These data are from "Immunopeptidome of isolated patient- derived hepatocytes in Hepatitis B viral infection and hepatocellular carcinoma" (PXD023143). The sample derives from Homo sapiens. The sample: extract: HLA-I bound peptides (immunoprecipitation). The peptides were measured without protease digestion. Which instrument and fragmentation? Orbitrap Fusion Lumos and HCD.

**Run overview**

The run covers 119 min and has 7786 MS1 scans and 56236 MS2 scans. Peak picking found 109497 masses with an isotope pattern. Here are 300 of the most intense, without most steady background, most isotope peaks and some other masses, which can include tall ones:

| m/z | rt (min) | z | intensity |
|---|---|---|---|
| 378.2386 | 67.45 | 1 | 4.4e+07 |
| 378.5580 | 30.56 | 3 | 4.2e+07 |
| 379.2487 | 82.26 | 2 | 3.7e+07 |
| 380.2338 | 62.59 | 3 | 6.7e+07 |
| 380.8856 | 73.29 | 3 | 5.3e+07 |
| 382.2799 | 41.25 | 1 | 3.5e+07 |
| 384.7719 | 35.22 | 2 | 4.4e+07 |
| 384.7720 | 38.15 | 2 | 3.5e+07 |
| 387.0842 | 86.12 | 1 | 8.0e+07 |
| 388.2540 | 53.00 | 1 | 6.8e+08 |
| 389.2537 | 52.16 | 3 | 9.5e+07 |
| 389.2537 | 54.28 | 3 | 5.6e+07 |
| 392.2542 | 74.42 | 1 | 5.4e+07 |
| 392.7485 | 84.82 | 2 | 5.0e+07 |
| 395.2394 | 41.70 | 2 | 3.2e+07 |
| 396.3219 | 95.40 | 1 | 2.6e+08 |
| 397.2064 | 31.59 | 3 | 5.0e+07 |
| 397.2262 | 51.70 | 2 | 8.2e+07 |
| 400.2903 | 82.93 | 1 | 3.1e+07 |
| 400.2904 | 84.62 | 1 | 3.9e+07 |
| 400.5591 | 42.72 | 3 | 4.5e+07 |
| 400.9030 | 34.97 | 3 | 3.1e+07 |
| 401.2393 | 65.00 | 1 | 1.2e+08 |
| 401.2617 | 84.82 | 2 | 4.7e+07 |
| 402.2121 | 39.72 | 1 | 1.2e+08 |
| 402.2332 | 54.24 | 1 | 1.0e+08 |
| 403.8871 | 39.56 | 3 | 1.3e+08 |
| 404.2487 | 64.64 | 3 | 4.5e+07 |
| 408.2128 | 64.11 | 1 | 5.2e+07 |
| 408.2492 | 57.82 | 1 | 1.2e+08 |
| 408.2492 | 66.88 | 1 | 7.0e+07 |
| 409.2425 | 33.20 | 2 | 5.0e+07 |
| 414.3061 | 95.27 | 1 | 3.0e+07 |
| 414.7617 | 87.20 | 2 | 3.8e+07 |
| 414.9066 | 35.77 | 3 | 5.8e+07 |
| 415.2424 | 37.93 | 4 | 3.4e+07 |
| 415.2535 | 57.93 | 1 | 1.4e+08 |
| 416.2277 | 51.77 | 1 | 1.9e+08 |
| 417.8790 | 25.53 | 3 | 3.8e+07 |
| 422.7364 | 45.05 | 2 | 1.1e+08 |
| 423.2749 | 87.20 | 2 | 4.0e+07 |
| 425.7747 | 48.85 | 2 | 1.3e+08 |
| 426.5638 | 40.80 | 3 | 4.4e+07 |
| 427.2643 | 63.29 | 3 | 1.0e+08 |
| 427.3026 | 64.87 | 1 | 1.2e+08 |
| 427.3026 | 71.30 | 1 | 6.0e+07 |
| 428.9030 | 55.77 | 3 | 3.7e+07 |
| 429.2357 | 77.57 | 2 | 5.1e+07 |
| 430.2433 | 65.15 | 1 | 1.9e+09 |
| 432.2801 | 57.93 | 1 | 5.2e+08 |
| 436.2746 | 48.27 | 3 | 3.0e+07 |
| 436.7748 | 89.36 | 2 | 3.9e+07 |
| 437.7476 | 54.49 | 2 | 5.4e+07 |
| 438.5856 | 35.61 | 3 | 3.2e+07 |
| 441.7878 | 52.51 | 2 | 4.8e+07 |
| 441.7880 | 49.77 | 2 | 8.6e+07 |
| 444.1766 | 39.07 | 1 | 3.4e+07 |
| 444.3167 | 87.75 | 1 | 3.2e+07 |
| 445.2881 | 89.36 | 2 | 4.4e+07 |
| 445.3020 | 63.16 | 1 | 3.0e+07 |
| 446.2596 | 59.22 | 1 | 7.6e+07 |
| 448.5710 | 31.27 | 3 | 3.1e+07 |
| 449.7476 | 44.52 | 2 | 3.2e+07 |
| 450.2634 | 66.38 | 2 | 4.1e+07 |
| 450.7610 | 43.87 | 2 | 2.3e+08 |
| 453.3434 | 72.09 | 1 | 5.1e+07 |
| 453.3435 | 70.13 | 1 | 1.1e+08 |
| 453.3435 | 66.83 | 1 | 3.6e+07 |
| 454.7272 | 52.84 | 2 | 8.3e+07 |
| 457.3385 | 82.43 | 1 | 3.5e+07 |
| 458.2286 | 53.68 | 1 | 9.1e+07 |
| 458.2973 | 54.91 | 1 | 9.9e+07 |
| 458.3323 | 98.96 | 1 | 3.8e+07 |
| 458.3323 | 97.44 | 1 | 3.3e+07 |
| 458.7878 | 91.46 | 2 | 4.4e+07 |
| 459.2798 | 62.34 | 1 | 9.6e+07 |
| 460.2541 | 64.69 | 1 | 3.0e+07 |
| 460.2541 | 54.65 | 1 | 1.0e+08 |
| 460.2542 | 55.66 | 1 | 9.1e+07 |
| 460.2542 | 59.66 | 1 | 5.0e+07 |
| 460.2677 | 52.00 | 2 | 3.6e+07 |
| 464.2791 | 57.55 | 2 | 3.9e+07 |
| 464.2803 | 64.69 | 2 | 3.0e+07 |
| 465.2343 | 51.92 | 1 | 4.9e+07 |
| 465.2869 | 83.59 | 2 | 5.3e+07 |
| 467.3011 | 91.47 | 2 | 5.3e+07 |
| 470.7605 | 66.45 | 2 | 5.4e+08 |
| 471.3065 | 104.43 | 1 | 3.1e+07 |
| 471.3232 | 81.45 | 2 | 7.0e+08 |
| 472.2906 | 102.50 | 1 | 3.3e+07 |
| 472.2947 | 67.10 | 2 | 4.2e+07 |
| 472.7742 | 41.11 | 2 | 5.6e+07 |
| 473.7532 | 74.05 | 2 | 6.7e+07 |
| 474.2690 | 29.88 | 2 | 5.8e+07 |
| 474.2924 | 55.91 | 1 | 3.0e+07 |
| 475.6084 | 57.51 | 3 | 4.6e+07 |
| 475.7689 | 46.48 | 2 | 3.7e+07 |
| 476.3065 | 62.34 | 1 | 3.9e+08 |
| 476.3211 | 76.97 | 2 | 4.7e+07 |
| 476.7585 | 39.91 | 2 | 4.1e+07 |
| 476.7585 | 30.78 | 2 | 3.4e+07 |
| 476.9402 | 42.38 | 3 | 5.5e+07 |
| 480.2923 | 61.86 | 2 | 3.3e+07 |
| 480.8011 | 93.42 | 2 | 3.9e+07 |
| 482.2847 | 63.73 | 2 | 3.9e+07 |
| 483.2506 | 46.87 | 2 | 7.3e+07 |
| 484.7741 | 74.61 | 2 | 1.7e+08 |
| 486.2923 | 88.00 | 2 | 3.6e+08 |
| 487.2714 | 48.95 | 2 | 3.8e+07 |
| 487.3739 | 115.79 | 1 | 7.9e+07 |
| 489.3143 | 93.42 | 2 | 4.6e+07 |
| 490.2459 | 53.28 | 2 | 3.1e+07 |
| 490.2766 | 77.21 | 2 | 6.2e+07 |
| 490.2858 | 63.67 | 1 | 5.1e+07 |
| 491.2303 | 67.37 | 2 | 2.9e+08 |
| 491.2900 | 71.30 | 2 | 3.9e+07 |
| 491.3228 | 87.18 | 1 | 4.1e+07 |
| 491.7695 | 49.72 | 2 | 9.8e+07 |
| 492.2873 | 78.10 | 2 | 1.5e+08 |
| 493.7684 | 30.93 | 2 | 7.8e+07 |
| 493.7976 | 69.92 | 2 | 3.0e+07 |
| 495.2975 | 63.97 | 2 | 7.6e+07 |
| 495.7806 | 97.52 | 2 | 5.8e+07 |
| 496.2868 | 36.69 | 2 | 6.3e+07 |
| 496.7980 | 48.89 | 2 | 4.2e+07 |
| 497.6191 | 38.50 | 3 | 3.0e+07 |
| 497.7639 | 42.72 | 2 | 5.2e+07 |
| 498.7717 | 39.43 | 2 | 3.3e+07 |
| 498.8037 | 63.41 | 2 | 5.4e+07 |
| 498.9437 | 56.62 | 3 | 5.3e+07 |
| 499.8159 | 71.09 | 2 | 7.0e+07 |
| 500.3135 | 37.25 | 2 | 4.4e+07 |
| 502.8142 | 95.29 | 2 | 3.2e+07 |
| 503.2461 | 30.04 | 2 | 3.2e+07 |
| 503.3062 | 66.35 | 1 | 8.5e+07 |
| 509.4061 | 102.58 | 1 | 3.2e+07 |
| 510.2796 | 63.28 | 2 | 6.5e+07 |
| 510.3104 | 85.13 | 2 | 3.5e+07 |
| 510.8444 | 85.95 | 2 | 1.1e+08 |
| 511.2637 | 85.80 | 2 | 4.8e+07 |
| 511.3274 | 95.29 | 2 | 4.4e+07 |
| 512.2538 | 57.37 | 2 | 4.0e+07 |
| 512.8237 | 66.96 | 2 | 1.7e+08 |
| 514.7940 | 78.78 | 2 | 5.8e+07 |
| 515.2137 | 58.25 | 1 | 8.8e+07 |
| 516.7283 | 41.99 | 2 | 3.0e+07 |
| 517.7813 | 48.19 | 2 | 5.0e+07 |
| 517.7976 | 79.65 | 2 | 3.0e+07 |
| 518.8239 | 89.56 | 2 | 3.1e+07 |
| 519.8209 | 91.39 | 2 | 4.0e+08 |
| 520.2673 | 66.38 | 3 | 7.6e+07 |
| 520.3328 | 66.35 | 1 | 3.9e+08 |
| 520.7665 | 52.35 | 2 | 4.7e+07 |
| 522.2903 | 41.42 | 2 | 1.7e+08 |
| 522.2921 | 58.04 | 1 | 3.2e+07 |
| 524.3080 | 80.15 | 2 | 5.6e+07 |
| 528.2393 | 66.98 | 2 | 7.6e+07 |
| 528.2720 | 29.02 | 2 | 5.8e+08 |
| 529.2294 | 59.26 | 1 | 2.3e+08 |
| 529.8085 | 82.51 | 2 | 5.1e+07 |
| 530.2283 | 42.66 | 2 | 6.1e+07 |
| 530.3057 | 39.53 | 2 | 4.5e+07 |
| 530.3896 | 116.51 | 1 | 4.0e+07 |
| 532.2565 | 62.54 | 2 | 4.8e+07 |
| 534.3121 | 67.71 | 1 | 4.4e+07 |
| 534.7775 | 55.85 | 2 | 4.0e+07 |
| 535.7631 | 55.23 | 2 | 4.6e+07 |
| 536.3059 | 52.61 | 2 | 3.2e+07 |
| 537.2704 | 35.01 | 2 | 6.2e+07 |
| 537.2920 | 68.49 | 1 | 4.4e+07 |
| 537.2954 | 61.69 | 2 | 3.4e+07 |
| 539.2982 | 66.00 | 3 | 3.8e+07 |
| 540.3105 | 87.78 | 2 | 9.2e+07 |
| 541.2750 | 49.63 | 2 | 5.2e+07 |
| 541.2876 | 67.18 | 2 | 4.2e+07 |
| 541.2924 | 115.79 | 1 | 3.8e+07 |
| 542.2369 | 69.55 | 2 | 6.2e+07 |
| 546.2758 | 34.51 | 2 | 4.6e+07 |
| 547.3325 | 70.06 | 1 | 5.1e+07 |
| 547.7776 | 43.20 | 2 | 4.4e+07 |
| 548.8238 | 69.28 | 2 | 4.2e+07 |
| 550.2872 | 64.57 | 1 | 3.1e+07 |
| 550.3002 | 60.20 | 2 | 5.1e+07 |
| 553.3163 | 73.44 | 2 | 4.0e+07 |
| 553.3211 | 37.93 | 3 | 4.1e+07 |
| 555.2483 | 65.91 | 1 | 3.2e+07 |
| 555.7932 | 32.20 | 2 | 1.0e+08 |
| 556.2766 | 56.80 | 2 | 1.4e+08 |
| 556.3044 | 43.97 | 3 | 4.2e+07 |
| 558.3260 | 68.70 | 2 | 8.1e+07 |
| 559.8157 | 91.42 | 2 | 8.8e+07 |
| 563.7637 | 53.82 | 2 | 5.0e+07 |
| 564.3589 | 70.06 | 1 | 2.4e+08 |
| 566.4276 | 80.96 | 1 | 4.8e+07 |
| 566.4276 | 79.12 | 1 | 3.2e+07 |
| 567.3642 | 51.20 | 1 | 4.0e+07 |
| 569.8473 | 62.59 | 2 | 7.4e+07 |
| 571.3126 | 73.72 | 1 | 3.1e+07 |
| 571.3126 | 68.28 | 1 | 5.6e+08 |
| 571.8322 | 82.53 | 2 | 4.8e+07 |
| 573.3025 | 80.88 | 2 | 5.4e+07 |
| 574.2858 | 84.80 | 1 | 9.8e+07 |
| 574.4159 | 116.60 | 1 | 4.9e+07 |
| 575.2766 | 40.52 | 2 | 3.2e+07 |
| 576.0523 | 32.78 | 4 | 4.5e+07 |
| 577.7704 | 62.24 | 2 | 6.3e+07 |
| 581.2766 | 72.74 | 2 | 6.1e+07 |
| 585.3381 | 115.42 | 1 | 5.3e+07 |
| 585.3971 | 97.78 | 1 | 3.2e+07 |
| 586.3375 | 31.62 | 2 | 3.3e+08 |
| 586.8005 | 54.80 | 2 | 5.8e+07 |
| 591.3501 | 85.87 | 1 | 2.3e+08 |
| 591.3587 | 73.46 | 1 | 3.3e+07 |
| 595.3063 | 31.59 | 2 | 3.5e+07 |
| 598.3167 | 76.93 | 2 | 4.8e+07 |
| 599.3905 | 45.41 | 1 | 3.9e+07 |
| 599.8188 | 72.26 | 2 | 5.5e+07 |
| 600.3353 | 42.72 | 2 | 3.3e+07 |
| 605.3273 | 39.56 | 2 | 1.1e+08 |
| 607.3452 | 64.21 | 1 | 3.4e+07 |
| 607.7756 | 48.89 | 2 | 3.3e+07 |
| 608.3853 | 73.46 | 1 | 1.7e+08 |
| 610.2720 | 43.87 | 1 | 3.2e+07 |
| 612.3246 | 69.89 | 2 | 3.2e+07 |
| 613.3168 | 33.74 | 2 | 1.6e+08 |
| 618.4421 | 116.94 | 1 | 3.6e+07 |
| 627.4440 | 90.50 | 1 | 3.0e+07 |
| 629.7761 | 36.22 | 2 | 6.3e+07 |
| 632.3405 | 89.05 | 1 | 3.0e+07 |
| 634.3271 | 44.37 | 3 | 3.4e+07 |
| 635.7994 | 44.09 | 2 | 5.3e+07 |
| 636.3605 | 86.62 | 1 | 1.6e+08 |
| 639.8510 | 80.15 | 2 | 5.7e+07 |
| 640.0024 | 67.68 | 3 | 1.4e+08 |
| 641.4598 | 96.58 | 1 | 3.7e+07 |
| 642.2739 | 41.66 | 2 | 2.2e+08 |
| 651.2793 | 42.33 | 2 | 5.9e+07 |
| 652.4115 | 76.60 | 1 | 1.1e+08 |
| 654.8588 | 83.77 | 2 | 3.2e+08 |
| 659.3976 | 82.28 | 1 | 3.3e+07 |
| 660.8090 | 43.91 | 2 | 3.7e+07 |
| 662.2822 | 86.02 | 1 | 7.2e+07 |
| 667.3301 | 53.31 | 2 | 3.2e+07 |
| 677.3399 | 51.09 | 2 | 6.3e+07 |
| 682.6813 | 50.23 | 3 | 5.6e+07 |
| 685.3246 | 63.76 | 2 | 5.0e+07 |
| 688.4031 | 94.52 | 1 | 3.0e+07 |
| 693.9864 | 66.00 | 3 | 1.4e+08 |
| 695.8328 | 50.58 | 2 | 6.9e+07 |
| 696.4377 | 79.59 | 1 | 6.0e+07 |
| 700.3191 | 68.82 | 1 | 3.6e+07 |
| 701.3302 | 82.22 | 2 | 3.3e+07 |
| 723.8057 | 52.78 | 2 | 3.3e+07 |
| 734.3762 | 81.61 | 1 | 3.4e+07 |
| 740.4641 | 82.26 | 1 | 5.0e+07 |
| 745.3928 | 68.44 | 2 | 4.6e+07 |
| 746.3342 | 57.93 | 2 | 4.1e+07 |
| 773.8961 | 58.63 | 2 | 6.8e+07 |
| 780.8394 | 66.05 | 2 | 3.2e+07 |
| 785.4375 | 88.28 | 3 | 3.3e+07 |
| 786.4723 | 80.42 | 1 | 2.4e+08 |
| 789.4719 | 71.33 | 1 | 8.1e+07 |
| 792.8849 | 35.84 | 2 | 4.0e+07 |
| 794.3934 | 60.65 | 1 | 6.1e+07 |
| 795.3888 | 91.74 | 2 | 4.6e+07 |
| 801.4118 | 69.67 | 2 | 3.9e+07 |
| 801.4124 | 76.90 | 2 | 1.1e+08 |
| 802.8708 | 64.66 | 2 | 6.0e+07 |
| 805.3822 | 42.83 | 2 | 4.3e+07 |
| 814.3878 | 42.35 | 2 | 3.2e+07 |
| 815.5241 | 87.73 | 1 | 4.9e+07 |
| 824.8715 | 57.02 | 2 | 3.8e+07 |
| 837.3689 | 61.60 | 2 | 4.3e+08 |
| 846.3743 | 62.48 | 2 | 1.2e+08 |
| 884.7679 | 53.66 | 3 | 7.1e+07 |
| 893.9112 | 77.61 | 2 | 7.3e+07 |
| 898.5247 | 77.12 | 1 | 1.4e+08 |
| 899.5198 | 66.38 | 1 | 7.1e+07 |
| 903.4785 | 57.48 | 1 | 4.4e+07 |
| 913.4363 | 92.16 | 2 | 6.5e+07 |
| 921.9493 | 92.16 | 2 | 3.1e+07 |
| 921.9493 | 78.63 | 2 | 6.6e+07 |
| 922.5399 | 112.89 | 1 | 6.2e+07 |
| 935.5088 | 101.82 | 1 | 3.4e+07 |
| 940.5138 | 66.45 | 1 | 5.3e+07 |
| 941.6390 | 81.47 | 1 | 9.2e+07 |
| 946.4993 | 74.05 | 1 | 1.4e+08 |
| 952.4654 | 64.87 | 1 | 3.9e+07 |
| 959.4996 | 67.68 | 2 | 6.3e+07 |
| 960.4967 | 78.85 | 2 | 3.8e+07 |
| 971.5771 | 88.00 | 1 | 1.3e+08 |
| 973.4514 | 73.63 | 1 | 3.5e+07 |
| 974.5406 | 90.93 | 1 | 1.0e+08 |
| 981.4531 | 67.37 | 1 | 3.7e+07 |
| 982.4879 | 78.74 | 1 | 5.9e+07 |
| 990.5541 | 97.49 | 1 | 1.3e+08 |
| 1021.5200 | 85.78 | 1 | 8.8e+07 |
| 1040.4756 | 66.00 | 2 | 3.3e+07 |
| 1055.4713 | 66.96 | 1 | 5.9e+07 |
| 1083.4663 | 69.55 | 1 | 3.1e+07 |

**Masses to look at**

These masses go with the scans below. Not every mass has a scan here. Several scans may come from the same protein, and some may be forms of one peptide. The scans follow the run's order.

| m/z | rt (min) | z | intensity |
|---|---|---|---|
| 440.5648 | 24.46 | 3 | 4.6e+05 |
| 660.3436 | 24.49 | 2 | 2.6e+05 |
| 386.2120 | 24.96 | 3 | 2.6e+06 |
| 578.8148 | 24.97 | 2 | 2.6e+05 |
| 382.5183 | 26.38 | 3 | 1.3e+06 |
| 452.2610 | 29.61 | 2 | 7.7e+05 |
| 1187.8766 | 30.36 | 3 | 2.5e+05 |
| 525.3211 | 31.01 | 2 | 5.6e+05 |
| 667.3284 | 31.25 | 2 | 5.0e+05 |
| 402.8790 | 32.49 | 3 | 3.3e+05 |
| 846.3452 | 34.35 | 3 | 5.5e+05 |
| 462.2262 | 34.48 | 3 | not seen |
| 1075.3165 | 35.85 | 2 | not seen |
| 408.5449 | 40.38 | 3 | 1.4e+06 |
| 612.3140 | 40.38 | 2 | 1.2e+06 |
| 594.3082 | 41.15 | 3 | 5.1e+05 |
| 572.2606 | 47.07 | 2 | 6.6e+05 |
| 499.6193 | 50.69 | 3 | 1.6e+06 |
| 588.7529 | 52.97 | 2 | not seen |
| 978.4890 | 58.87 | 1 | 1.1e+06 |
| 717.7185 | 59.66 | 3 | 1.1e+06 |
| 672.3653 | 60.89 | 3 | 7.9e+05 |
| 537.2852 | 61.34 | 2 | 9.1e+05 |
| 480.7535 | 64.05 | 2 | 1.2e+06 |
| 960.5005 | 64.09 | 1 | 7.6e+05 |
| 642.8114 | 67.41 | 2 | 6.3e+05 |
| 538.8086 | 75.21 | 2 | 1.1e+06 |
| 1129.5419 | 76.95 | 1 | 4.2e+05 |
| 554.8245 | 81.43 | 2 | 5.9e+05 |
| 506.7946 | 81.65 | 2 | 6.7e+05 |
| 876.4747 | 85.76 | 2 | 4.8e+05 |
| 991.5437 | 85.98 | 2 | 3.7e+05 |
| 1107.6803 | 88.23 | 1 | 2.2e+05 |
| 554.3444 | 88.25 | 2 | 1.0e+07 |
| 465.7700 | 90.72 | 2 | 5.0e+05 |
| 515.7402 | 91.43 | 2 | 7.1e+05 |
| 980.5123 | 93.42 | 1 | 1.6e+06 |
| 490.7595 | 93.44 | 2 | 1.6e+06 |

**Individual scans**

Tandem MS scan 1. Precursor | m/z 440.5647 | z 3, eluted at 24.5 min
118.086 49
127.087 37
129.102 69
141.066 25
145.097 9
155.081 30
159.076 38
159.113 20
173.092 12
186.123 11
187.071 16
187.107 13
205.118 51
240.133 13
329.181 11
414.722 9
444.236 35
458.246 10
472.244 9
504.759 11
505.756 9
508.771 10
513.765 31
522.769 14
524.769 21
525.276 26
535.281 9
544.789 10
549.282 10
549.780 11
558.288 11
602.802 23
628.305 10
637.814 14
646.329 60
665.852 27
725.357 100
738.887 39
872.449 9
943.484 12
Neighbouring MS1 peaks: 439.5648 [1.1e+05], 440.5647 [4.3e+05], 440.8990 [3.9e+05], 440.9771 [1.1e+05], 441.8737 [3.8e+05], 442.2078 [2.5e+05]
What each peak is: y1 +V 118.086 | y2 +S 205.118 | b3 +KEA 329.181 | b8 872.449 | b9 +A 943.484 | b9++ 472.244 | b10++ +T 522.769 | b11++ +A 558.288 | y2-H2O 187.107 | b2-H2O 240.133 | b10-H2O++ 513.765 | b11-H2O++ 549.282 | b11-NH3++ 549.780
Best hit: KEAKEQTGATASV
Conf.: confident

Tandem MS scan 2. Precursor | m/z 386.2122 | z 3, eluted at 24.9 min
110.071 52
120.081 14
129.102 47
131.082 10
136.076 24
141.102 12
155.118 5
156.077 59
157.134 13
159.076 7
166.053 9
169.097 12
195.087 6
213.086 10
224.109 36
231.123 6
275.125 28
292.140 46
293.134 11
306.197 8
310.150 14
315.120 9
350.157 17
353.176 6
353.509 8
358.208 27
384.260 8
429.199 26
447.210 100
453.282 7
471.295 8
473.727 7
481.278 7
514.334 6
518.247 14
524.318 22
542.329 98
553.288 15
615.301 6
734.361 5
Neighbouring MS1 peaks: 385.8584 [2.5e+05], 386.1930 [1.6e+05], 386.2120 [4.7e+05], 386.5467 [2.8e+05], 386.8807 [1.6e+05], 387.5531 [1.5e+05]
What each peak is: y1 +H 156.077 | y2 +H 293.134 | y3 +G 350.157 | y4 +P 447.210 | y4++ 224.109 | y5 +A 518.247 | y6 +P 615.301 | b4 384.260 | b5 +S 471.295 | b6 +A 542.329 | y2-H2O 275.125 | y4-H2O 429.199 | b5-H2O 453.282 | b6-H2O 524.318 | a2 157.134 | a6 514.334 | internal AS-CO 131.082 | internal AP-CO 141.102 | internal AS 159.076 | internal AP 169.097 | internal GH 195.087 | internal PGH 292.140 | internal KASA 358.208 | H immonium 110.071
Best hit: ALKASAPAPGHH
Conf.: confident

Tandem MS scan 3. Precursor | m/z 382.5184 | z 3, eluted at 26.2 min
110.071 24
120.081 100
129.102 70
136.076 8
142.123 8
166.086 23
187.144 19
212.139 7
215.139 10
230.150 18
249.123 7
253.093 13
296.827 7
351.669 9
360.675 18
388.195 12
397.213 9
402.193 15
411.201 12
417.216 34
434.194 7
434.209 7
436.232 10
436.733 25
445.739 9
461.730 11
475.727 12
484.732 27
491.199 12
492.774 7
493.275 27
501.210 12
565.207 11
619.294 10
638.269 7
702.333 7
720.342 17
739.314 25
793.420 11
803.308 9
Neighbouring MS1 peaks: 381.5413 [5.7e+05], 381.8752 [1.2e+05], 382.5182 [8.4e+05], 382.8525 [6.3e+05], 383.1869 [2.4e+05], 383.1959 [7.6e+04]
What each peak is: y1 +F 166.086 | y4 +HDM[Oxidation] 565.207 | y6 +TH 803.308 | b2 +LT 215.139 | b7++ 417.216 | y2-CH4SO 249.123 | y4-CH4SO 501.210 | y5-CH4SO 638.269 | y6-CH4SO 739.314 | a2 187.144 | internal THHD 491.199 | H immonium 110.071 | F immonium 120.081
Best hit: LTKTHHDM[Oxidation]F
Conf.: confident

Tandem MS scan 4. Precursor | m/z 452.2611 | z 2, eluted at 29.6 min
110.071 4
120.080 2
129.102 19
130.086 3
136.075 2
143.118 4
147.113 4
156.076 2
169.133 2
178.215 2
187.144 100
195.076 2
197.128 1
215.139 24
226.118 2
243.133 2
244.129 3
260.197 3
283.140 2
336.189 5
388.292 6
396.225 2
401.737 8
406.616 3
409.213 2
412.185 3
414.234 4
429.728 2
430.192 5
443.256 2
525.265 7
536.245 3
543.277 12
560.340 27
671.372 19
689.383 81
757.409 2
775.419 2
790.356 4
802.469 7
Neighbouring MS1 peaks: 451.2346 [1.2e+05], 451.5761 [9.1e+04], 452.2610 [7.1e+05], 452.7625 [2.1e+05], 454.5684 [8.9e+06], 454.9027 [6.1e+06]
What each peak is: y1 +K 147.113 | y2 +L 260.197 | y3 +K 388.292 | y5 +GD 560.340 | y6 +E 689.383 | y7 +L 802.469 | y7++ 401.737 | b2 +TL 215.139 | b7 757.409 | y1-H2O 129.102 | y1-NH3 130.086 | y6-H2O 671.372 | y6-H2O++ 336.189 | b2-H2O 197.128 | a2 187.144 | precursor-H2O++ 443.256 | internal LE 243.133 | internal DK 244.129 | internal GDKL 414.234 | internal EGDK 430.192
Best hit: TLEGDKLK
Conf.: confident

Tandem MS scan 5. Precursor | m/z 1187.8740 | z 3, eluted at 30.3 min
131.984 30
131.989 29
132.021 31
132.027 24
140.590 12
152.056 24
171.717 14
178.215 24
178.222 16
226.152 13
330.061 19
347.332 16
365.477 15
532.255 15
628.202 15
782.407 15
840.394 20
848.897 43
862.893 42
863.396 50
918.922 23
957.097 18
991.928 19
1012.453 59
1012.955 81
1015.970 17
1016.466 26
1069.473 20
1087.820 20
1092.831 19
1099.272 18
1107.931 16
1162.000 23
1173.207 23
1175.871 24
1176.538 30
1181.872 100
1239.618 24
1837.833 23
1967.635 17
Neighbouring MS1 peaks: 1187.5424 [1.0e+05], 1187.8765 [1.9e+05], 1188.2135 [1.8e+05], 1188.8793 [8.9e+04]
What each peak is: -
Best hit: no confident match

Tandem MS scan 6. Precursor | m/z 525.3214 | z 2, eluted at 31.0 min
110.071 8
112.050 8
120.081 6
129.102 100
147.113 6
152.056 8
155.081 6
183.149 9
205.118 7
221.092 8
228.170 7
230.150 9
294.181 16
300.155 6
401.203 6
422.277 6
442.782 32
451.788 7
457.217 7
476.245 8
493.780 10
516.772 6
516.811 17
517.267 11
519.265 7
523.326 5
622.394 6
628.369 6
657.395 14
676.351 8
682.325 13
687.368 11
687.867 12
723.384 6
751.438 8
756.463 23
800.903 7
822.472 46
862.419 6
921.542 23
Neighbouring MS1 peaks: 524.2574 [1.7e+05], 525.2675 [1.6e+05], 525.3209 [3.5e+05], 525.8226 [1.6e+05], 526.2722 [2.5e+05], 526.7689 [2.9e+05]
What each peak is: y2 +KF 294.181 | y3 +K 422.277 | y4 +T 523.326 | y5 +V 622.394 | y6 +E 751.438 | y7 +A 822.472 | y8 +V 921.542 | b2 +KV 228.170 | b6 628.369 | b7 +K 756.463 | b8++ +K 442.782 | precursor-NH3++ 516.811 | internal VAE 300.155 | internal AEVT 401.203 | F immonium 120.081
Best hit: KVAEVTKKF
Conf.: confident

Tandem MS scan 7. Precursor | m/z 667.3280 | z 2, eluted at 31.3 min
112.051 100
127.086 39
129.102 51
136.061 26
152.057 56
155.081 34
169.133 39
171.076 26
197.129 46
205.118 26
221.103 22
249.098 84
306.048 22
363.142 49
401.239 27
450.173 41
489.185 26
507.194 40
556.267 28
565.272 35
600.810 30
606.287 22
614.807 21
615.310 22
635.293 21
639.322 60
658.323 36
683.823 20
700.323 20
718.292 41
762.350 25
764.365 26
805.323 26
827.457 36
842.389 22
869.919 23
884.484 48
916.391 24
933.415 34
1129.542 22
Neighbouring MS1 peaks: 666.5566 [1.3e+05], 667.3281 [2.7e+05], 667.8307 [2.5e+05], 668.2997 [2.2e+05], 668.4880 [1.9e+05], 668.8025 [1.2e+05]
What each peak is: y2 +VS 205.118 | y4 +PV 401.239 | y8 827.457 | y9 +G 884.484 | b2 +[Gln->pyro-Glu]-QH 249.098 | b3 +N 363.142 | b4 +S 450.173 | b5 +G 507.194 | b7 +PN 718.292 | b8 +S 805.323 | b9 +K 933.415 | b11 +PV 1129.542 | b11++ 565.272 | b12++ +V 614.807 | b5-H2O 489.185 | b9-NH3 916.391 | b11-H2O++ 556.267 | a2 221.103 | precursor-H2O++ 658.323 | internal GP-CO 127.086 | internal GP 155.081 | internal PV-CO 169.133 | internal PV 197.129 | b12++ iso1 615.310
Best hit: [Gln->pyro-Glu]-QHNSGPNSKPVVS
Conf.: confident

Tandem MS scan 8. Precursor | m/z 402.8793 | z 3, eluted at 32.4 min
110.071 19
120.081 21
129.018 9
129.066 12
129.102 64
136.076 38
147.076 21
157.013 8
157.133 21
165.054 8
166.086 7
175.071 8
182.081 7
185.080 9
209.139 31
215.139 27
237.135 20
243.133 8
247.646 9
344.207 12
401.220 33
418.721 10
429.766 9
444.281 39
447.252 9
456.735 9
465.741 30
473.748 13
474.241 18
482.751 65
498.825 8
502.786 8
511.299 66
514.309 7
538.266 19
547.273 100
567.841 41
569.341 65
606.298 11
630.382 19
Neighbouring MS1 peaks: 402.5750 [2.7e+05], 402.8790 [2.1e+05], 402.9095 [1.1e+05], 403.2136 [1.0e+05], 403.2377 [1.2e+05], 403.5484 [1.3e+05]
What each peak is: y1 +Y 182.081 | y3++ +RR 247.646 | y6++ +NVE 418.721 | y7++ +Q 482.751 | y8++ +E 547.273 | b2 +LE 243.133 | y4-NH3 606.298 | y7-H2O++ 473.748 | y7-NH3++ 474.241 | y8-H2O++ 538.266 | a2 215.139 | Y immonium 136.076
Best hit: LEQNVERRY
Conf.: confident

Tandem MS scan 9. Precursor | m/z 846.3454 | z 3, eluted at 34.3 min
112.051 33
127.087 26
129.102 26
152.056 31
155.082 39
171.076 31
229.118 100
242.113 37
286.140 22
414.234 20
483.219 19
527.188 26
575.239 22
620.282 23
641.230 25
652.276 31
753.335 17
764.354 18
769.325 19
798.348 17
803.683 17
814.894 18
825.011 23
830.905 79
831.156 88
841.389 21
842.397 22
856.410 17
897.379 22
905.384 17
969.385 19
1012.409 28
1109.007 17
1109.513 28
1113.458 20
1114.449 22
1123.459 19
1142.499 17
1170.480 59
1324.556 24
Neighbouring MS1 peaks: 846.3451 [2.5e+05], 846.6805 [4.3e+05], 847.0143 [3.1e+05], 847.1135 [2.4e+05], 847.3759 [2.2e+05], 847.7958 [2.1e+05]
What each peak is: -
Best hit: none found

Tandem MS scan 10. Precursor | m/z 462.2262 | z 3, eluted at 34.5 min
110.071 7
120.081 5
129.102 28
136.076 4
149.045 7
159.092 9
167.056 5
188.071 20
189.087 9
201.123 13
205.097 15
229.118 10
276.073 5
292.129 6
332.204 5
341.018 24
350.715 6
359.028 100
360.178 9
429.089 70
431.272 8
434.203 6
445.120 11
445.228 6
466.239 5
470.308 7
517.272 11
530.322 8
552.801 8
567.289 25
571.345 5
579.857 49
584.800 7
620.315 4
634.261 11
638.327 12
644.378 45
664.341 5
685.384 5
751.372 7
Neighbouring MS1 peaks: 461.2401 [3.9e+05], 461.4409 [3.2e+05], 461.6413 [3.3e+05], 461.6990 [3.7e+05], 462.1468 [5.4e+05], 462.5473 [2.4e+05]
What each peak is: y3 +QRY 466.239 | y4 +T 567.289 | y5 +A 638.327 | y9++ 584.800 | b5 634.261 | y5-H2O 620.315 | y9-CH4SO++ 552.801 | a2 189.087 | Y immonium 136.076
Best hit: SEM[Oxidation]RNLATQRY
Conf.: fairly confident

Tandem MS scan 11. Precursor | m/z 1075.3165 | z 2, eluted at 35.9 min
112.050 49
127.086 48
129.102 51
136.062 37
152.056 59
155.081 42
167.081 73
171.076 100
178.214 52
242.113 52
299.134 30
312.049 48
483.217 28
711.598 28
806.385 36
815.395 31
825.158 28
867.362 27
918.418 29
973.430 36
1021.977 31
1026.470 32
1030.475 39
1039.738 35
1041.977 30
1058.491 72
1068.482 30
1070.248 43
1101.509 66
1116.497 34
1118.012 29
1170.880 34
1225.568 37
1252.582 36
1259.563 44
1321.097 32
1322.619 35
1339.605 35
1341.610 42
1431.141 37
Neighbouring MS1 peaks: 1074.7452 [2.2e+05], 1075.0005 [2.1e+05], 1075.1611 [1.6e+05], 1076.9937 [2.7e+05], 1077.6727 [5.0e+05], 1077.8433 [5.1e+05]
What each peak is: -
Best hit: unassigned

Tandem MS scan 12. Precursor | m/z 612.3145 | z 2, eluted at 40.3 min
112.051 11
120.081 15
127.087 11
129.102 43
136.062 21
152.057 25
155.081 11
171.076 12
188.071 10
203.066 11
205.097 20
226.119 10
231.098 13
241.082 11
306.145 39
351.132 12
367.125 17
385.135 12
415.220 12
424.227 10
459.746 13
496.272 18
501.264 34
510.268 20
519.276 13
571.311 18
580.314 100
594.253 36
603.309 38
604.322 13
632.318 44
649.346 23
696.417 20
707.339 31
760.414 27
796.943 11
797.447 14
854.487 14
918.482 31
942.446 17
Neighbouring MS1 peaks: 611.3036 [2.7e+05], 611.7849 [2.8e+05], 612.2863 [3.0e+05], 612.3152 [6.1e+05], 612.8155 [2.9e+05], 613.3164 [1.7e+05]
What each peak is: y1 +W 205.097 | y2 +T 306.145 | b5 632.318 | b6 +K 760.414 | b7++ +S 424.227 | b8 +A 918.482 | b8++ 459.746 | b9++ +T 510.268 | b6-CH4SO 696.417 | b7-H2O++ 415.220 | b8-CH4SO 854.487 | b9-H2O++ 501.264 | a5 604.322 | precursor-CH4SO++ 580.314 | precursor-H2O++ 603.309
Best hit: RTM[Oxidation]NIKSATW
Conf.: confident

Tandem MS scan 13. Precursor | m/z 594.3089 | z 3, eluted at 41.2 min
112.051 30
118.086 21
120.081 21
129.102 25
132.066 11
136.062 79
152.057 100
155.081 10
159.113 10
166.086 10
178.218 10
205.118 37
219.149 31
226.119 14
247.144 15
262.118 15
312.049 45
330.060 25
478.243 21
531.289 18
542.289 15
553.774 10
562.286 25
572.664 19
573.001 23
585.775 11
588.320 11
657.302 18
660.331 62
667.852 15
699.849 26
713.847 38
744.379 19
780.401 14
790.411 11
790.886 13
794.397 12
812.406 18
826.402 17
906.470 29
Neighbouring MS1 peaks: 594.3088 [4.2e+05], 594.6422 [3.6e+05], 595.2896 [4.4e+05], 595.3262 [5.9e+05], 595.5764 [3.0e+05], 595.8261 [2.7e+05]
Against scan 1, the neutral mass is about 461.23 Da heavier. Recurring here: that scan's y1 and y2. Moved by the same mass: scan 1's b3 to 790.411 (b7 here).
What each peak is: y1 +V 118.086 | y2 +S 205.118 | b2 +FN 262.118 | b7 790.411 | b14-H2O++ 744.379 | F immonium 120.081
Best hit: FNTVKEAKEQTGATASV
Conf.: fairly confident

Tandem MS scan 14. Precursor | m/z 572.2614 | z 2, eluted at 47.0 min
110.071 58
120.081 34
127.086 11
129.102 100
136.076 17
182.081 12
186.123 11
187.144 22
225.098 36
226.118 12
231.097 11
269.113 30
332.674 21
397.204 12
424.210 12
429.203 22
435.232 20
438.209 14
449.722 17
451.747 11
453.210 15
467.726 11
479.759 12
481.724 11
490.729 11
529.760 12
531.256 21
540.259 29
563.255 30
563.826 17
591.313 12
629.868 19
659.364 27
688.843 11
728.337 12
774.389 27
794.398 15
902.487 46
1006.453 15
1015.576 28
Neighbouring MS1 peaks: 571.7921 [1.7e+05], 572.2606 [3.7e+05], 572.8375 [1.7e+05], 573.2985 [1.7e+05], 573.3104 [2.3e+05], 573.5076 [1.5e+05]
What each peak is: y1 +Y 182.081 | y2 +S 269.113 | y8 1006.453 | b2 +HS 225.098 | b4 +LD 453.210 | b6 +M[Oxidation]K 728.337 | b7++ +F 438.209 | b8++ +S 481.724 | b7-H2O++ 429.203 | precursor-CH4SO++ 540.259 | precursor-H2O++ 563.255 | H immonium 110.071 | F immonium 120.081 | Y immonium 136.076
Best hit: HSLDM[Oxidation]KFSY
Conf.: confident

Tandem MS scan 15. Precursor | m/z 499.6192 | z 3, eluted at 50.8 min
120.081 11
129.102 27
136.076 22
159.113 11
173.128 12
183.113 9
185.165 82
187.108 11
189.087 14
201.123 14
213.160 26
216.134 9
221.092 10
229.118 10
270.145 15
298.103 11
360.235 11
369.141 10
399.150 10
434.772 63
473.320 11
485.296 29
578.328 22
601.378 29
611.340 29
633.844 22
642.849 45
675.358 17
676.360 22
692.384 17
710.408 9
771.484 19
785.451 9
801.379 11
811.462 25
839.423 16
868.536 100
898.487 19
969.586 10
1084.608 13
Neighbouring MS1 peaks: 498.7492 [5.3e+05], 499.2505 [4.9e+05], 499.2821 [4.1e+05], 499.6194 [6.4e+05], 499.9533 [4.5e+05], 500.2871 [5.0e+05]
What each peak is: y3 +GRK 360.235 | y4 +I 473.320 | y5 +Q 601.378 | y7 +GI 771.484 | y8 +P 868.536 | y8++ 434.772 | y9 +T 969.586 | y9++ 485.296 | y10 +D 1084.608 | y11++ +A 578.328 | y12++ +E 642.849 | y13++ +V 692.384 | b2 +IV 213.160 | y1-H2O 129.102 | y12-H2O++ 633.844 | a2 185.165 | internal VE-CO 201.123 | internal VE 229.118
Best hit: IVEADTPGIQIGRK
Conf.: confident

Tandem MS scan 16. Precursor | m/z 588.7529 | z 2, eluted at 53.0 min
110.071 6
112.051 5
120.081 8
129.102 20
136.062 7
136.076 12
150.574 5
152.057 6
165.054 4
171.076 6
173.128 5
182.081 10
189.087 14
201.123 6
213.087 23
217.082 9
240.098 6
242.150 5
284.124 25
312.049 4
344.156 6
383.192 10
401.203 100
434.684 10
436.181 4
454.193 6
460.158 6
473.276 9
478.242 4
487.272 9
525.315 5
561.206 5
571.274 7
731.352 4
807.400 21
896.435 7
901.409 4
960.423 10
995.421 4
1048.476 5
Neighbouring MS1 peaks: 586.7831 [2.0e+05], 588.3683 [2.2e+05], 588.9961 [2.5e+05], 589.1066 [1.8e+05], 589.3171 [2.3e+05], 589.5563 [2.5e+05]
What each peak is: y1 +Y 182.081 | y5 731.352 | y7 +ND 960.423 | b2 +SE 217.082 | b8 995.421 | a2 189.087 | F immonium 120.081 | Y immonium 136.076
Best hit: SENDM[Oxidation]RFVY
Conf.: fairly confident

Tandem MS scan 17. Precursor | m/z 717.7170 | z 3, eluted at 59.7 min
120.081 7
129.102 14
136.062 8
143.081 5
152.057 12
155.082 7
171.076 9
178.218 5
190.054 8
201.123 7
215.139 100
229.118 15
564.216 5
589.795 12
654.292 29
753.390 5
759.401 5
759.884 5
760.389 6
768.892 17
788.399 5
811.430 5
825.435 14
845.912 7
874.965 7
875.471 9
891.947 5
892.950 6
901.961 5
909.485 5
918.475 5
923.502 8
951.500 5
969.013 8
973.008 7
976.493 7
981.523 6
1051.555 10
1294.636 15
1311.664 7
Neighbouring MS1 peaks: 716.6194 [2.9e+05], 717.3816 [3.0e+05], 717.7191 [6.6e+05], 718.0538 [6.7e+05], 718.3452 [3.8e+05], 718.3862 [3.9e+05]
What each peak is: y2 +PV 215.139 | b2 +VE 229.118 | b7 753.390 | b9 +GL 923.502 | b10 +Q 1051.555 | b12 +NE 1294.636 | b14++ +KN 768.892 | b15++ +I 825.435 | b16++ +V 874.965 | b17++ +S 918.475 | b18++ +T 969.013 | y16-NH3++ 875.471 | b14-H2O++ 759.884 | b17-H2O++ 909.485 | a2 201.123 | internal GP 155.082 | b14-H2O++ iso1 760.389
Best hit: VEVGPRDGLQNEKNIVSTPV
Conf.: confident

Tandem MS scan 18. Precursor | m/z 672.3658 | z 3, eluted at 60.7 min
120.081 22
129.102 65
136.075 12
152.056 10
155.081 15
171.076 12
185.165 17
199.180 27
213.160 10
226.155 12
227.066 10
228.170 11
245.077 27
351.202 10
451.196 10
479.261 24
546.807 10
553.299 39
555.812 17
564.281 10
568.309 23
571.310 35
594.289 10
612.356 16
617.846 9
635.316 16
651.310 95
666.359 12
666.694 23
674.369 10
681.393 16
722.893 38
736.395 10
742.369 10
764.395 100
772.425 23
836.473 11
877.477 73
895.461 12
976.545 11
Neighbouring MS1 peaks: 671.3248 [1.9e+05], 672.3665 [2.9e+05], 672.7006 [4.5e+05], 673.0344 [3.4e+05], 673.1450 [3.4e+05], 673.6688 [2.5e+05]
What each peak is: y3 +GFK 351.202 | y5 +GA 479.261 | y6 +D 594.289 | y7 +G 651.310 | y8 +I 764.395 | y9 +L 877.477 | y10 +V 976.545 | y13++ +KEN 674.369 | y14++ +P 722.893 | y15++ +V 772.425 | y16++ +K 836.473 | b2 +ED 245.077 | b5 +VKV 571.310 | y1-H2O 129.102 | b2-H2O 227.066 | b5-H2O 553.299 | precursor-H2O+++ 666.359 | precursor-NH3+++ 666.694 | internal VL-CO 185.165 | internal VL 213.160 | internal PK 226.155 | internal VK 228.170 | internal PKENV 568.309 | internal PKENVL 681.393 | F immonium 120.081
Best hit: EDVKVPKENVLIGDGAGFK
Conf.: confident

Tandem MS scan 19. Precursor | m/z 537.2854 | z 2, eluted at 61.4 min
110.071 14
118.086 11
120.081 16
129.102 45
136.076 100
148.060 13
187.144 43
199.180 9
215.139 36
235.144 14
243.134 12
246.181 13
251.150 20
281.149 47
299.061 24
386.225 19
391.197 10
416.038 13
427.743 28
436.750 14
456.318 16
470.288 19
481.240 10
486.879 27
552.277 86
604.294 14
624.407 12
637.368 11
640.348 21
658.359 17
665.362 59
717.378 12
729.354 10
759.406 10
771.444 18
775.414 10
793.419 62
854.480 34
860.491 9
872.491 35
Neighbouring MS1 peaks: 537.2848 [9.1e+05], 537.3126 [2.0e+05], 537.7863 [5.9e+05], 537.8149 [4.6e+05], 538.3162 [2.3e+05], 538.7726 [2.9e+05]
What each peak is: y1 +V 118.086 | y2 +Y 281.149 | b2 +HL 251.150 | b4 +TE 481.240 | b5 +A 552.277 | b6 +I 665.362 | b7 +Q 793.419 | y3-H2O 391.197 | b7-H2O 775.414 | a6 637.368 | internal LT-CO 187.144 | internal LT 215.139 | H immonium 110.071 | Y immonium 136.076
Best hit: HLTEAIQYV
Conf.: confident

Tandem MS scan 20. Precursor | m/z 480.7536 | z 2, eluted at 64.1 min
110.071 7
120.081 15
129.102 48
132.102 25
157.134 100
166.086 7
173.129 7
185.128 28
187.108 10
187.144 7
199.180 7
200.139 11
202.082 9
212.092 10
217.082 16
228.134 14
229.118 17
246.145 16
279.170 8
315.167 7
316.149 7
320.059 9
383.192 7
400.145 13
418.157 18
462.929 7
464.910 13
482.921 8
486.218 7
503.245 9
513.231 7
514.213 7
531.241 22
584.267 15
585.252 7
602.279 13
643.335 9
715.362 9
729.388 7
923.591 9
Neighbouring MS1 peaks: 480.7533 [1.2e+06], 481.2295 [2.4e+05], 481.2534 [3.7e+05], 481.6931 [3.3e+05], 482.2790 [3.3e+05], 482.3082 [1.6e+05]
What each peak is: y1 +L 132.102 | y2 +N 246.145 | b2 +AI 185.128 | b6 602.279 | b7 +I 715.362 | y2-H2O 228.134 | y2-NH3 229.118 | b4-H2O 383.192 | b6-H2O 584.267 | b6-NH3 585.252 | a2 157.134 | internal SN 202.082 | internal SE 217.082 | internal SNI 315.167 | internal SESN 418.157
Best hit: AISESNINL
Conf.: confident

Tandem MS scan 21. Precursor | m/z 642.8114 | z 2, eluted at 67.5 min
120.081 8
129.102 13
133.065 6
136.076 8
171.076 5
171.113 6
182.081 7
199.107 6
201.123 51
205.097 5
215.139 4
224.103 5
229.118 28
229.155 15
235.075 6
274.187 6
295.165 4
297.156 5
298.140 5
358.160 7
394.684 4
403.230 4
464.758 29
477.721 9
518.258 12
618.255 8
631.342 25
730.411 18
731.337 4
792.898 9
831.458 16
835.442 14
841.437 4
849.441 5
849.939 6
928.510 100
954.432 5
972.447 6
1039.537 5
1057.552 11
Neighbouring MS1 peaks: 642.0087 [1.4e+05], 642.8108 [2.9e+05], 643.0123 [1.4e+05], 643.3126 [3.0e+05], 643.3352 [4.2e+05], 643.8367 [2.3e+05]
What each peak is: y1 +Y 182.081 | y2 +I 295.165 | b2 +SM[Oxidation] 235.075 | b6 618.255 | b7 +L 731.337 | y8-NH3 849.441 | b2-CH4SO 171.076 | b10-H2O 972.447 | b11-CH4SO 1039.537 | Y immonium 136.076
Best hit: SM[Oxidation]SPAQLGTTIY
Conf.: fairly confident
Apparently also in the isolation window: DLEPTVIDEVR (2+), giving b2 229.118 | y2 274.187 | b3 358.160 | y3 403.230 | y4 518.258 | y5 631.342 | y6 730.411 | y7 831.458 | y8 928.510 | y9 1057.552

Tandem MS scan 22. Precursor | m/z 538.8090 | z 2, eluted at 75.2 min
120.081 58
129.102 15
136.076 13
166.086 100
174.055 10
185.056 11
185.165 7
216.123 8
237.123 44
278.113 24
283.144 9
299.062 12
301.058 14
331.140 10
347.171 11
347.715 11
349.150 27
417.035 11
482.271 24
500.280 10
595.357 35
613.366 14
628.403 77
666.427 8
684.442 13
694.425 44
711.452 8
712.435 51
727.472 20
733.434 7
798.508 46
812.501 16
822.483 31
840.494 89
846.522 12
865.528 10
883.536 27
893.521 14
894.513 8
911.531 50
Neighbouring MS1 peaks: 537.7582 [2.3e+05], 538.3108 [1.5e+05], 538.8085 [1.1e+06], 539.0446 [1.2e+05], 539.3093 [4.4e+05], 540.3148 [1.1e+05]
What each peak is: y1 +F 166.086 | y2 +A 237.123 | y6 733.434 | y7 +L 846.522 | b4 500.280 | b5 +L 613.366 | b6 +V 712.435 | b7 +Q 840.494 | b8 +A 911.531 | y3-H2O 347.171 | b4-H2O 482.271 | b5-H2O 595.357 | b6-H2O 694.425 | b6-H2O++ 347.715 | b7-H2O 822.483 | b8-H2O 893.521 | a6 684.442 | a7 812.501 | a8 883.536 | F immonium 120.081
Best hit: ETLRLVQAF
Conf.: confident

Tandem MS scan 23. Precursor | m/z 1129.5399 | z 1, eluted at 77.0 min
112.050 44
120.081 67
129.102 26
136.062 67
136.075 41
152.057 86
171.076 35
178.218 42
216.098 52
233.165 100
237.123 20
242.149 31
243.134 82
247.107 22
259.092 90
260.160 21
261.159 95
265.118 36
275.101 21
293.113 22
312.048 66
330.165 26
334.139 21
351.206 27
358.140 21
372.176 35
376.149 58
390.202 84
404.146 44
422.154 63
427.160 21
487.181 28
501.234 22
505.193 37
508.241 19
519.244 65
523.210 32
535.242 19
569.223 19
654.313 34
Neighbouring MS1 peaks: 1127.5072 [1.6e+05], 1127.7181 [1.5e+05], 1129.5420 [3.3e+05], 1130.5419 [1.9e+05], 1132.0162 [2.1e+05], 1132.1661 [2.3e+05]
What each peak is: y2 +QL 260.160 | b2 +FL 261.159 | b3 +E 390.202 | b4 +E 519.244 | y2-H2O 242.149 | b4-H2O 501.234 | a2 233.165 | internal LEE 372.176 | internal EEY-H2O 404.146 | internal EEY 422.154 | internal LEEY 535.242 | F immonium 120.081 | Y immonium 136.075
Best hit: FLEEYTSQL
Conf.: confident

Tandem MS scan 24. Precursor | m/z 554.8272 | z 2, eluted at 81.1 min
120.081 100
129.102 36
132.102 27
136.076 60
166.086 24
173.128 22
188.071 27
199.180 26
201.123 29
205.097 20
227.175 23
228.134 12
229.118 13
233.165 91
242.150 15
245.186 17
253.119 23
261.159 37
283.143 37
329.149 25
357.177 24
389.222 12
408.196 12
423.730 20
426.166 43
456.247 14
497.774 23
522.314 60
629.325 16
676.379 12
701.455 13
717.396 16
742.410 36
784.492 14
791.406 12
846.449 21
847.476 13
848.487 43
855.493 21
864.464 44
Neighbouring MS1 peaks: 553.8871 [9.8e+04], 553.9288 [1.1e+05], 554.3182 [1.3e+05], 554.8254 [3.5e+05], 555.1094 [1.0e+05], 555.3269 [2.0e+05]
What each peak is: y1 +L 132.102 | y2 +L 245.186 | y6 701.455 | y7 +M[Oxidation] 848.487 | b2 +FL 261.159 | b3 +M[Oxidation] 408.196 | b6++ +KLQ 389.222 | b7 +S 864.464 | y2-H2O 227.175 | y7-CH4SO 784.492 | b7-H2O 846.449 | b7-H2O++ 423.730 | a2 233.165 | F immonium 120.081
Best hit: FLM[Oxidation]KLQSLL
Conf.: leaning

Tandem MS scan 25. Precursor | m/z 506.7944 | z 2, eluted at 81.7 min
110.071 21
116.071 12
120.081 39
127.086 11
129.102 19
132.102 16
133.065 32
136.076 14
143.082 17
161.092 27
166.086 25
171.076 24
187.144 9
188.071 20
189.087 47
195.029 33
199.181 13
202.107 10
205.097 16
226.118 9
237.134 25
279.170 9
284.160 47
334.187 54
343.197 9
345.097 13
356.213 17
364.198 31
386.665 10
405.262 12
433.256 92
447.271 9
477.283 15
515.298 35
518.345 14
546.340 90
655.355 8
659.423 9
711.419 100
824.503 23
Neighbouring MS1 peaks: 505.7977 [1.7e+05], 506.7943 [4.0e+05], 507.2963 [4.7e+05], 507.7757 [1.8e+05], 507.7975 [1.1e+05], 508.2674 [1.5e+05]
What each peak is: y1 +F 166.086 | y2 +L 279.170 | y4 +HV 515.298 | y6 +PV 711.419 | y6++ 356.213 | y7 +I 824.503 | b2 +ST 189.087 | b2-H2O 171.076 | b3-H2O 284.160 | a2 161.092 | internal PVH 334.187 | internal PVHV 433.256 | internal IPVH 447.271 | internal PVHVL 546.340 | H immonium 110.071 | F immonium 120.081
Best hit: STIPVHVLF
Conf.: confident

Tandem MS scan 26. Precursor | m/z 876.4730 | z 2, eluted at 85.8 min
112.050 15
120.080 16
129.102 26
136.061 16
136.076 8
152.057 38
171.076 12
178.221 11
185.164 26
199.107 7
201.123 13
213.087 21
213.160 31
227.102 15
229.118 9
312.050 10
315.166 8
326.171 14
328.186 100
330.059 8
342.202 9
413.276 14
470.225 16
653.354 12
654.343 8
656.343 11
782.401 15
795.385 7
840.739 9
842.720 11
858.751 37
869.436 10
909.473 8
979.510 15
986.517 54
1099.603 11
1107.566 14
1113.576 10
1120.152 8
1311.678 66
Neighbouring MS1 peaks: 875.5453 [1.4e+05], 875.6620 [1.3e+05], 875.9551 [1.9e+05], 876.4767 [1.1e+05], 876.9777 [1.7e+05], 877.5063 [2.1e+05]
What each peak is: y9 986.517 | y10 +L 1099.603 | y12 +PD 1311.678 | y12++ 656.343 | b2 +VL 213.160 | b3 +D 328.186 | b6 +LPD 653.354 | b10 1107.566 | y3-H2O 315.166 | a2 185.164 | internal PE-CO 199.107 | internal LD-CO 201.123 | internal PD 213.087 | internal PE 227.102 | internal LD 229.118 | internal DLP 326.171 | internal LDL 342.202 | internal PEDK 470.225 | internal PEDKLA 654.343
Best hit: VLDLPDLPEDKLAQSV
Conf.: fairly confident

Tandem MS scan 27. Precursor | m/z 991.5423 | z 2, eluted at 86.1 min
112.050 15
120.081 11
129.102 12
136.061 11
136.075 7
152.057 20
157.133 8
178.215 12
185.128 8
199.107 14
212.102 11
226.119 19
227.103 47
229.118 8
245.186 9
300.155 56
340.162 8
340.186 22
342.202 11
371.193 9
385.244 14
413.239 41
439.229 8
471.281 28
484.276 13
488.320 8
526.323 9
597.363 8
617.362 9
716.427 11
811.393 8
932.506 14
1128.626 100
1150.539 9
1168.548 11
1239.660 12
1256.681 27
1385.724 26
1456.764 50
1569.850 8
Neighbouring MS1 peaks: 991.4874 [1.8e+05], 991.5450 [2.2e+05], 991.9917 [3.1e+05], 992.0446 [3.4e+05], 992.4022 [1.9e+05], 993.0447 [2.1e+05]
What each peak is: y4 488.320 | y5 +E 617.362 | y6 +V 716.427 | y8 +SE 932.506 | y10 +PV 1128.626 | y11 +Q 1256.681 | y12 +E 1385.724 | y13 +A 1456.764 | y14 +I 1569.850 | b2 +AI 185.128 | b3 +D 300.155 | b4 +L 413.239 | b5 +I 526.323 | b6 +A 597.363 | y11-NH3 1239.660 | a2 157.133 | a4 385.244 | internal QP 226.119 | internal ID 229.118 | internal IDL 342.202
Best hit: AIDLIAEQPVSEVETRVI
Conf.: confident

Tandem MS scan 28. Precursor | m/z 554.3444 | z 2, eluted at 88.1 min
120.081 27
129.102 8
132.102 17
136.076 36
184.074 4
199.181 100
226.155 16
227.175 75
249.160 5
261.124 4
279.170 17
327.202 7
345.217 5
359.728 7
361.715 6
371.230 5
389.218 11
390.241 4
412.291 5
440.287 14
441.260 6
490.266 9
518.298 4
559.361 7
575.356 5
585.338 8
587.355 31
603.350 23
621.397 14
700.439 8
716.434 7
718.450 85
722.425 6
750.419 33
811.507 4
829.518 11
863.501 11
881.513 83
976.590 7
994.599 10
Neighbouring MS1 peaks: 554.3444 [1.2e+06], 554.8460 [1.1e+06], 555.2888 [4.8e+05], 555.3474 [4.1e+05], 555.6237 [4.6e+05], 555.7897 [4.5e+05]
What each peak is: y1 +L 132.102 | y2 +F 279.170 | y5 +KTL 621.397 | y6 +P 718.450 | y6++ 359.728 | y7 +Y 881.513 | y7++ 441.260 | y8 +L 994.599 | b2 +IL 227.175 | b3 +Y 390.241 | b6 +PKT 716.434 | b7 +L 829.518 | b8 +F 976.590 | y6-H2O 700.439 | y7-H2O 863.501 | b7-H2O 811.507 | a2 199.181 | internal PK 226.155 | internal YP 261.124 | internal PKT 327.202 | internal YPK 389.218 | internal PKTL 440.287 | internal YPKT 490.266 | internal PKTLF 587.355 | F immonium 120.081 | Y immonium 136.076
Best hit: ILYPKTLFL
Conf.: confident

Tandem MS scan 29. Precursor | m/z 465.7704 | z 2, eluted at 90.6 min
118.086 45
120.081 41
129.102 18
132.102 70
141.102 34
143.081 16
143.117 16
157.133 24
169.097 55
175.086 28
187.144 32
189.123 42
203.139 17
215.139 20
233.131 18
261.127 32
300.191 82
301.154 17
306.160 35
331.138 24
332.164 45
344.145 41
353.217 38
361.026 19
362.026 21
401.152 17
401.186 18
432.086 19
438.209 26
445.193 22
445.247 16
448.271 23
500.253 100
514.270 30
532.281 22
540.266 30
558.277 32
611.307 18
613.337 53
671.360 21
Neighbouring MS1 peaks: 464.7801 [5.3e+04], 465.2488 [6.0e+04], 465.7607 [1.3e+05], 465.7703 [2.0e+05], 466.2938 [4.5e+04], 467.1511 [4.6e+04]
What each peak is: y1 +L 132.102 | y2 +A 203.139 | y3 +P 300.191 | b3 +ALM[Oxidation] 332.164 | b4 +I 445.247 | b5 +S 532.281 | b5-H2O 514.270 | b6-H2O 613.337 | a2 157.133
Best hit: ALM[Oxidation]ISVPAL
Conf.: confident

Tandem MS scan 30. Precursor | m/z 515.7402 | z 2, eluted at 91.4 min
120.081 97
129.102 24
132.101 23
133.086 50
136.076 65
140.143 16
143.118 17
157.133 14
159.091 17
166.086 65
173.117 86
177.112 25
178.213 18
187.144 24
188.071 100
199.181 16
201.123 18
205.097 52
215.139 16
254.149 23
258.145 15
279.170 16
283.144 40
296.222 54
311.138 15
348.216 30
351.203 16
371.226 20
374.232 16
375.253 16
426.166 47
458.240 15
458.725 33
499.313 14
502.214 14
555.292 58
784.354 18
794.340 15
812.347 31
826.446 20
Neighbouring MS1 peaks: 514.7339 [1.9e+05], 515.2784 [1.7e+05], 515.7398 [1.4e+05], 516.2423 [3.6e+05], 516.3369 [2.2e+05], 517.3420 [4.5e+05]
What each peak is: y1 +F 166.086 | b5 502.214 | y2-H2O 311.138 | y7-H2O 784.354 | a2 201.123 | a3 258.145 | F immonium 120.081 | Y immonium 136.076
Best hit: LDGSELSYF
Conf.: tentative

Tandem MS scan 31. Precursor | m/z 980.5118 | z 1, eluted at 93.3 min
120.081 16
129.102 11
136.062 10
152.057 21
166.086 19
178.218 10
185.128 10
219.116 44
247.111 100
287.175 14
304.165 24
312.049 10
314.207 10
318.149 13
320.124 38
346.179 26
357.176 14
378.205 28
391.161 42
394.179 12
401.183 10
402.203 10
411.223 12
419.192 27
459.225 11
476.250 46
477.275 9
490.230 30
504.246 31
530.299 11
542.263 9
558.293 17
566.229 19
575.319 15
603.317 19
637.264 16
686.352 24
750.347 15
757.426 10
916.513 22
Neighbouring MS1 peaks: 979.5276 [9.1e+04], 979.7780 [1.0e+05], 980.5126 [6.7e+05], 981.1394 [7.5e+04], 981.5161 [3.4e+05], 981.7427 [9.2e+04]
What each peak is: y3 +M[Oxidation]VL 378.205 | y4 +V 477.275 | b2 +AL 185.128 | b4 +DG 357.176 | b5 +F 504.246 | b6 +V 603.317 | b7 +M[Oxidation] 750.347 | y3-CH4SO 314.207 | b7-CH4SO 686.352 | a5 476.250 | a6 575.319 | precursor-CH4SO 916.513 | F immonium 120.081
Best hit: ALDGFVM[Oxidation]VL
Conf.: confident

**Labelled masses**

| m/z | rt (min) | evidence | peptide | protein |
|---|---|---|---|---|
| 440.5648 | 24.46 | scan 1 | KEAKEQTGATASV | SUCLG1 |
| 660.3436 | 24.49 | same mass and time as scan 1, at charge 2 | KEAKEQTGATASV | SUCLG1 |
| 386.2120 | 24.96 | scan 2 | ALKASAPAPGHH | ATP5MJ |
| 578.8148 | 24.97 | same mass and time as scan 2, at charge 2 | ALKASAPAPGHH | ATP5MJ |
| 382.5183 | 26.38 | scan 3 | LTKTHHDM[Oxidation]F | HIF1A |
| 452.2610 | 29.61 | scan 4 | TLEGDKLK | ETFB |
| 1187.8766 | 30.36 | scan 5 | unknown | - |
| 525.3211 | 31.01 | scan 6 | KVAEVTKKF | HMGCL |
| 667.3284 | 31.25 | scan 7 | [Gln->pyro-Glu]-QHNSGPNSKPVVS | SUCLG1 |
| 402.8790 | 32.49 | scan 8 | LEQNVERRY | BAZ2A |
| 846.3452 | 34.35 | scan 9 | unknown | - |
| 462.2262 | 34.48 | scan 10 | SEM[Oxidation]RNLATQRY | WASHC4 |
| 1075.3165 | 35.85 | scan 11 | unknown | - |
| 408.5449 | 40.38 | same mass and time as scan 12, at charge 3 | RTM[Oxidation]NIKSATW | HIF1A |
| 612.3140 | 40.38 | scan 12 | RTM[Oxidation]NIKSATW | HIF1A |
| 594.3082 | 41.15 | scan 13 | FNTVKEAKEQTGATASV | SUCLG1 |
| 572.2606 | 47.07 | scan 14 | HSLDM[Oxidation]KFSY | HIF1A |
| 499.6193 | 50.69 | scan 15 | IVEADTPGIQIGRK | ACADM |
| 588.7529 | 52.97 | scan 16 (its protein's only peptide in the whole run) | SENDM[Oxidation]RFVY | PGGT1B (rests on one peptide) |
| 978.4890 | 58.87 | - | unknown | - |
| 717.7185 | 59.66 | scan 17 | VEVGPRDGLQNEKNIVSTPV | HMGCL |
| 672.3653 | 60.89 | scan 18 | EDVKVPKENVLIGDGAGFK | ACADM |
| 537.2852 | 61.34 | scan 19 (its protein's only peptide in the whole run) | HLTEAIQYV | RORC (rests on one peptide) |
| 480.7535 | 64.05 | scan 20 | AISESNINL | TKT |
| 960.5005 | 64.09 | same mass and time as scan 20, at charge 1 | AISESNINL | TKT |
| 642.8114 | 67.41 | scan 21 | SM[Oxidation]SPAQLGTTIY | SUCLG1 |
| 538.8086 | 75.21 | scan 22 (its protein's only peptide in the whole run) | ETLRLVQAF | PRDX1 (or a close relative) (rests on one peptide) |
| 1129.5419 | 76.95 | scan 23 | FLEEYTSQL | WASHC4 |
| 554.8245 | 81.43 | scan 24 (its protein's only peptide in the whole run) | FLM[Oxidation]KLQSLL (uncertain) | DYNC1LI1, if the peptide is right (rests on one peptide) |
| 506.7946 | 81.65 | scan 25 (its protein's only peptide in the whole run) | STIPVHVLF | PGAP3 (rests on one peptide) |
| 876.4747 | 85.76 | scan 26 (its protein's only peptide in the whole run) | VLDLPDLPEDKLAQSV | HYOU1 (rests on one peptide) |
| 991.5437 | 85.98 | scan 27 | AIDLIAEQPVSEVETRVI | NDUFS6 |
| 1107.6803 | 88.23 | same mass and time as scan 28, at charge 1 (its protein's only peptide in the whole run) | ILYPKTLFL | PPP3CA (rests on one peptide) |
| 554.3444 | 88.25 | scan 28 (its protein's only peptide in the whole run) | ILYPKTLFL | PPP3CA (rests on one peptide) |
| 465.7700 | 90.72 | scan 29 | ALM[Oxidation]ISVPAL | ZFYVE27 |
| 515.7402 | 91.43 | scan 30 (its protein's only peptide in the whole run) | LDGSELSYF (only a guess) | BTBD6, if the peptide is right (rests on one peptide) |
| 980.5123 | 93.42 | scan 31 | ALDGFVM[Oxidation]VL | HIF1A |
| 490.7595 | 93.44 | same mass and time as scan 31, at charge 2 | ALDGFVM[Oxidation]VL | HIF1A |

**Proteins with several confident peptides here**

- Scans 1, 7, 13 and 21: 4 peptides of Succinate--CoA ligase [ADP/GDP-forming] subunit alpha, mitochondrial (SUCLG1, P53597). These scans cover residues 101-117, 272-284 and 326-337 of its 346 residues.
- Scans 3, 12, 14 and 31: 4 peptides of Hypoxia-inducible factor 1-alpha (HIF1A, Q16665). These scans cover residues 95-103, 180-189, 246-254 and 287-295 of its 826 residues.
- Scans 6 and 17: 2 peptides of Hydroxymethylglutaryl-CoA lyase, mitochondrial (HMGCL, P35914). These scans cover residues 36-55 and 184-192 of its 325 residues.
- Scans 10 and 23: 2 peptides of WASH complex subunit 4 (WASHC4, Q2M389). These scans cover residues 34-42 and 752-762 of its 1173 residues.
- Scans 15 and 18: 2 peptides of Medium-chain specific acyl-CoA dehydrogenase, mitochondrial (ACADM, P11310). These scans cover residues 223-236 and 253-271 of its 421 residues.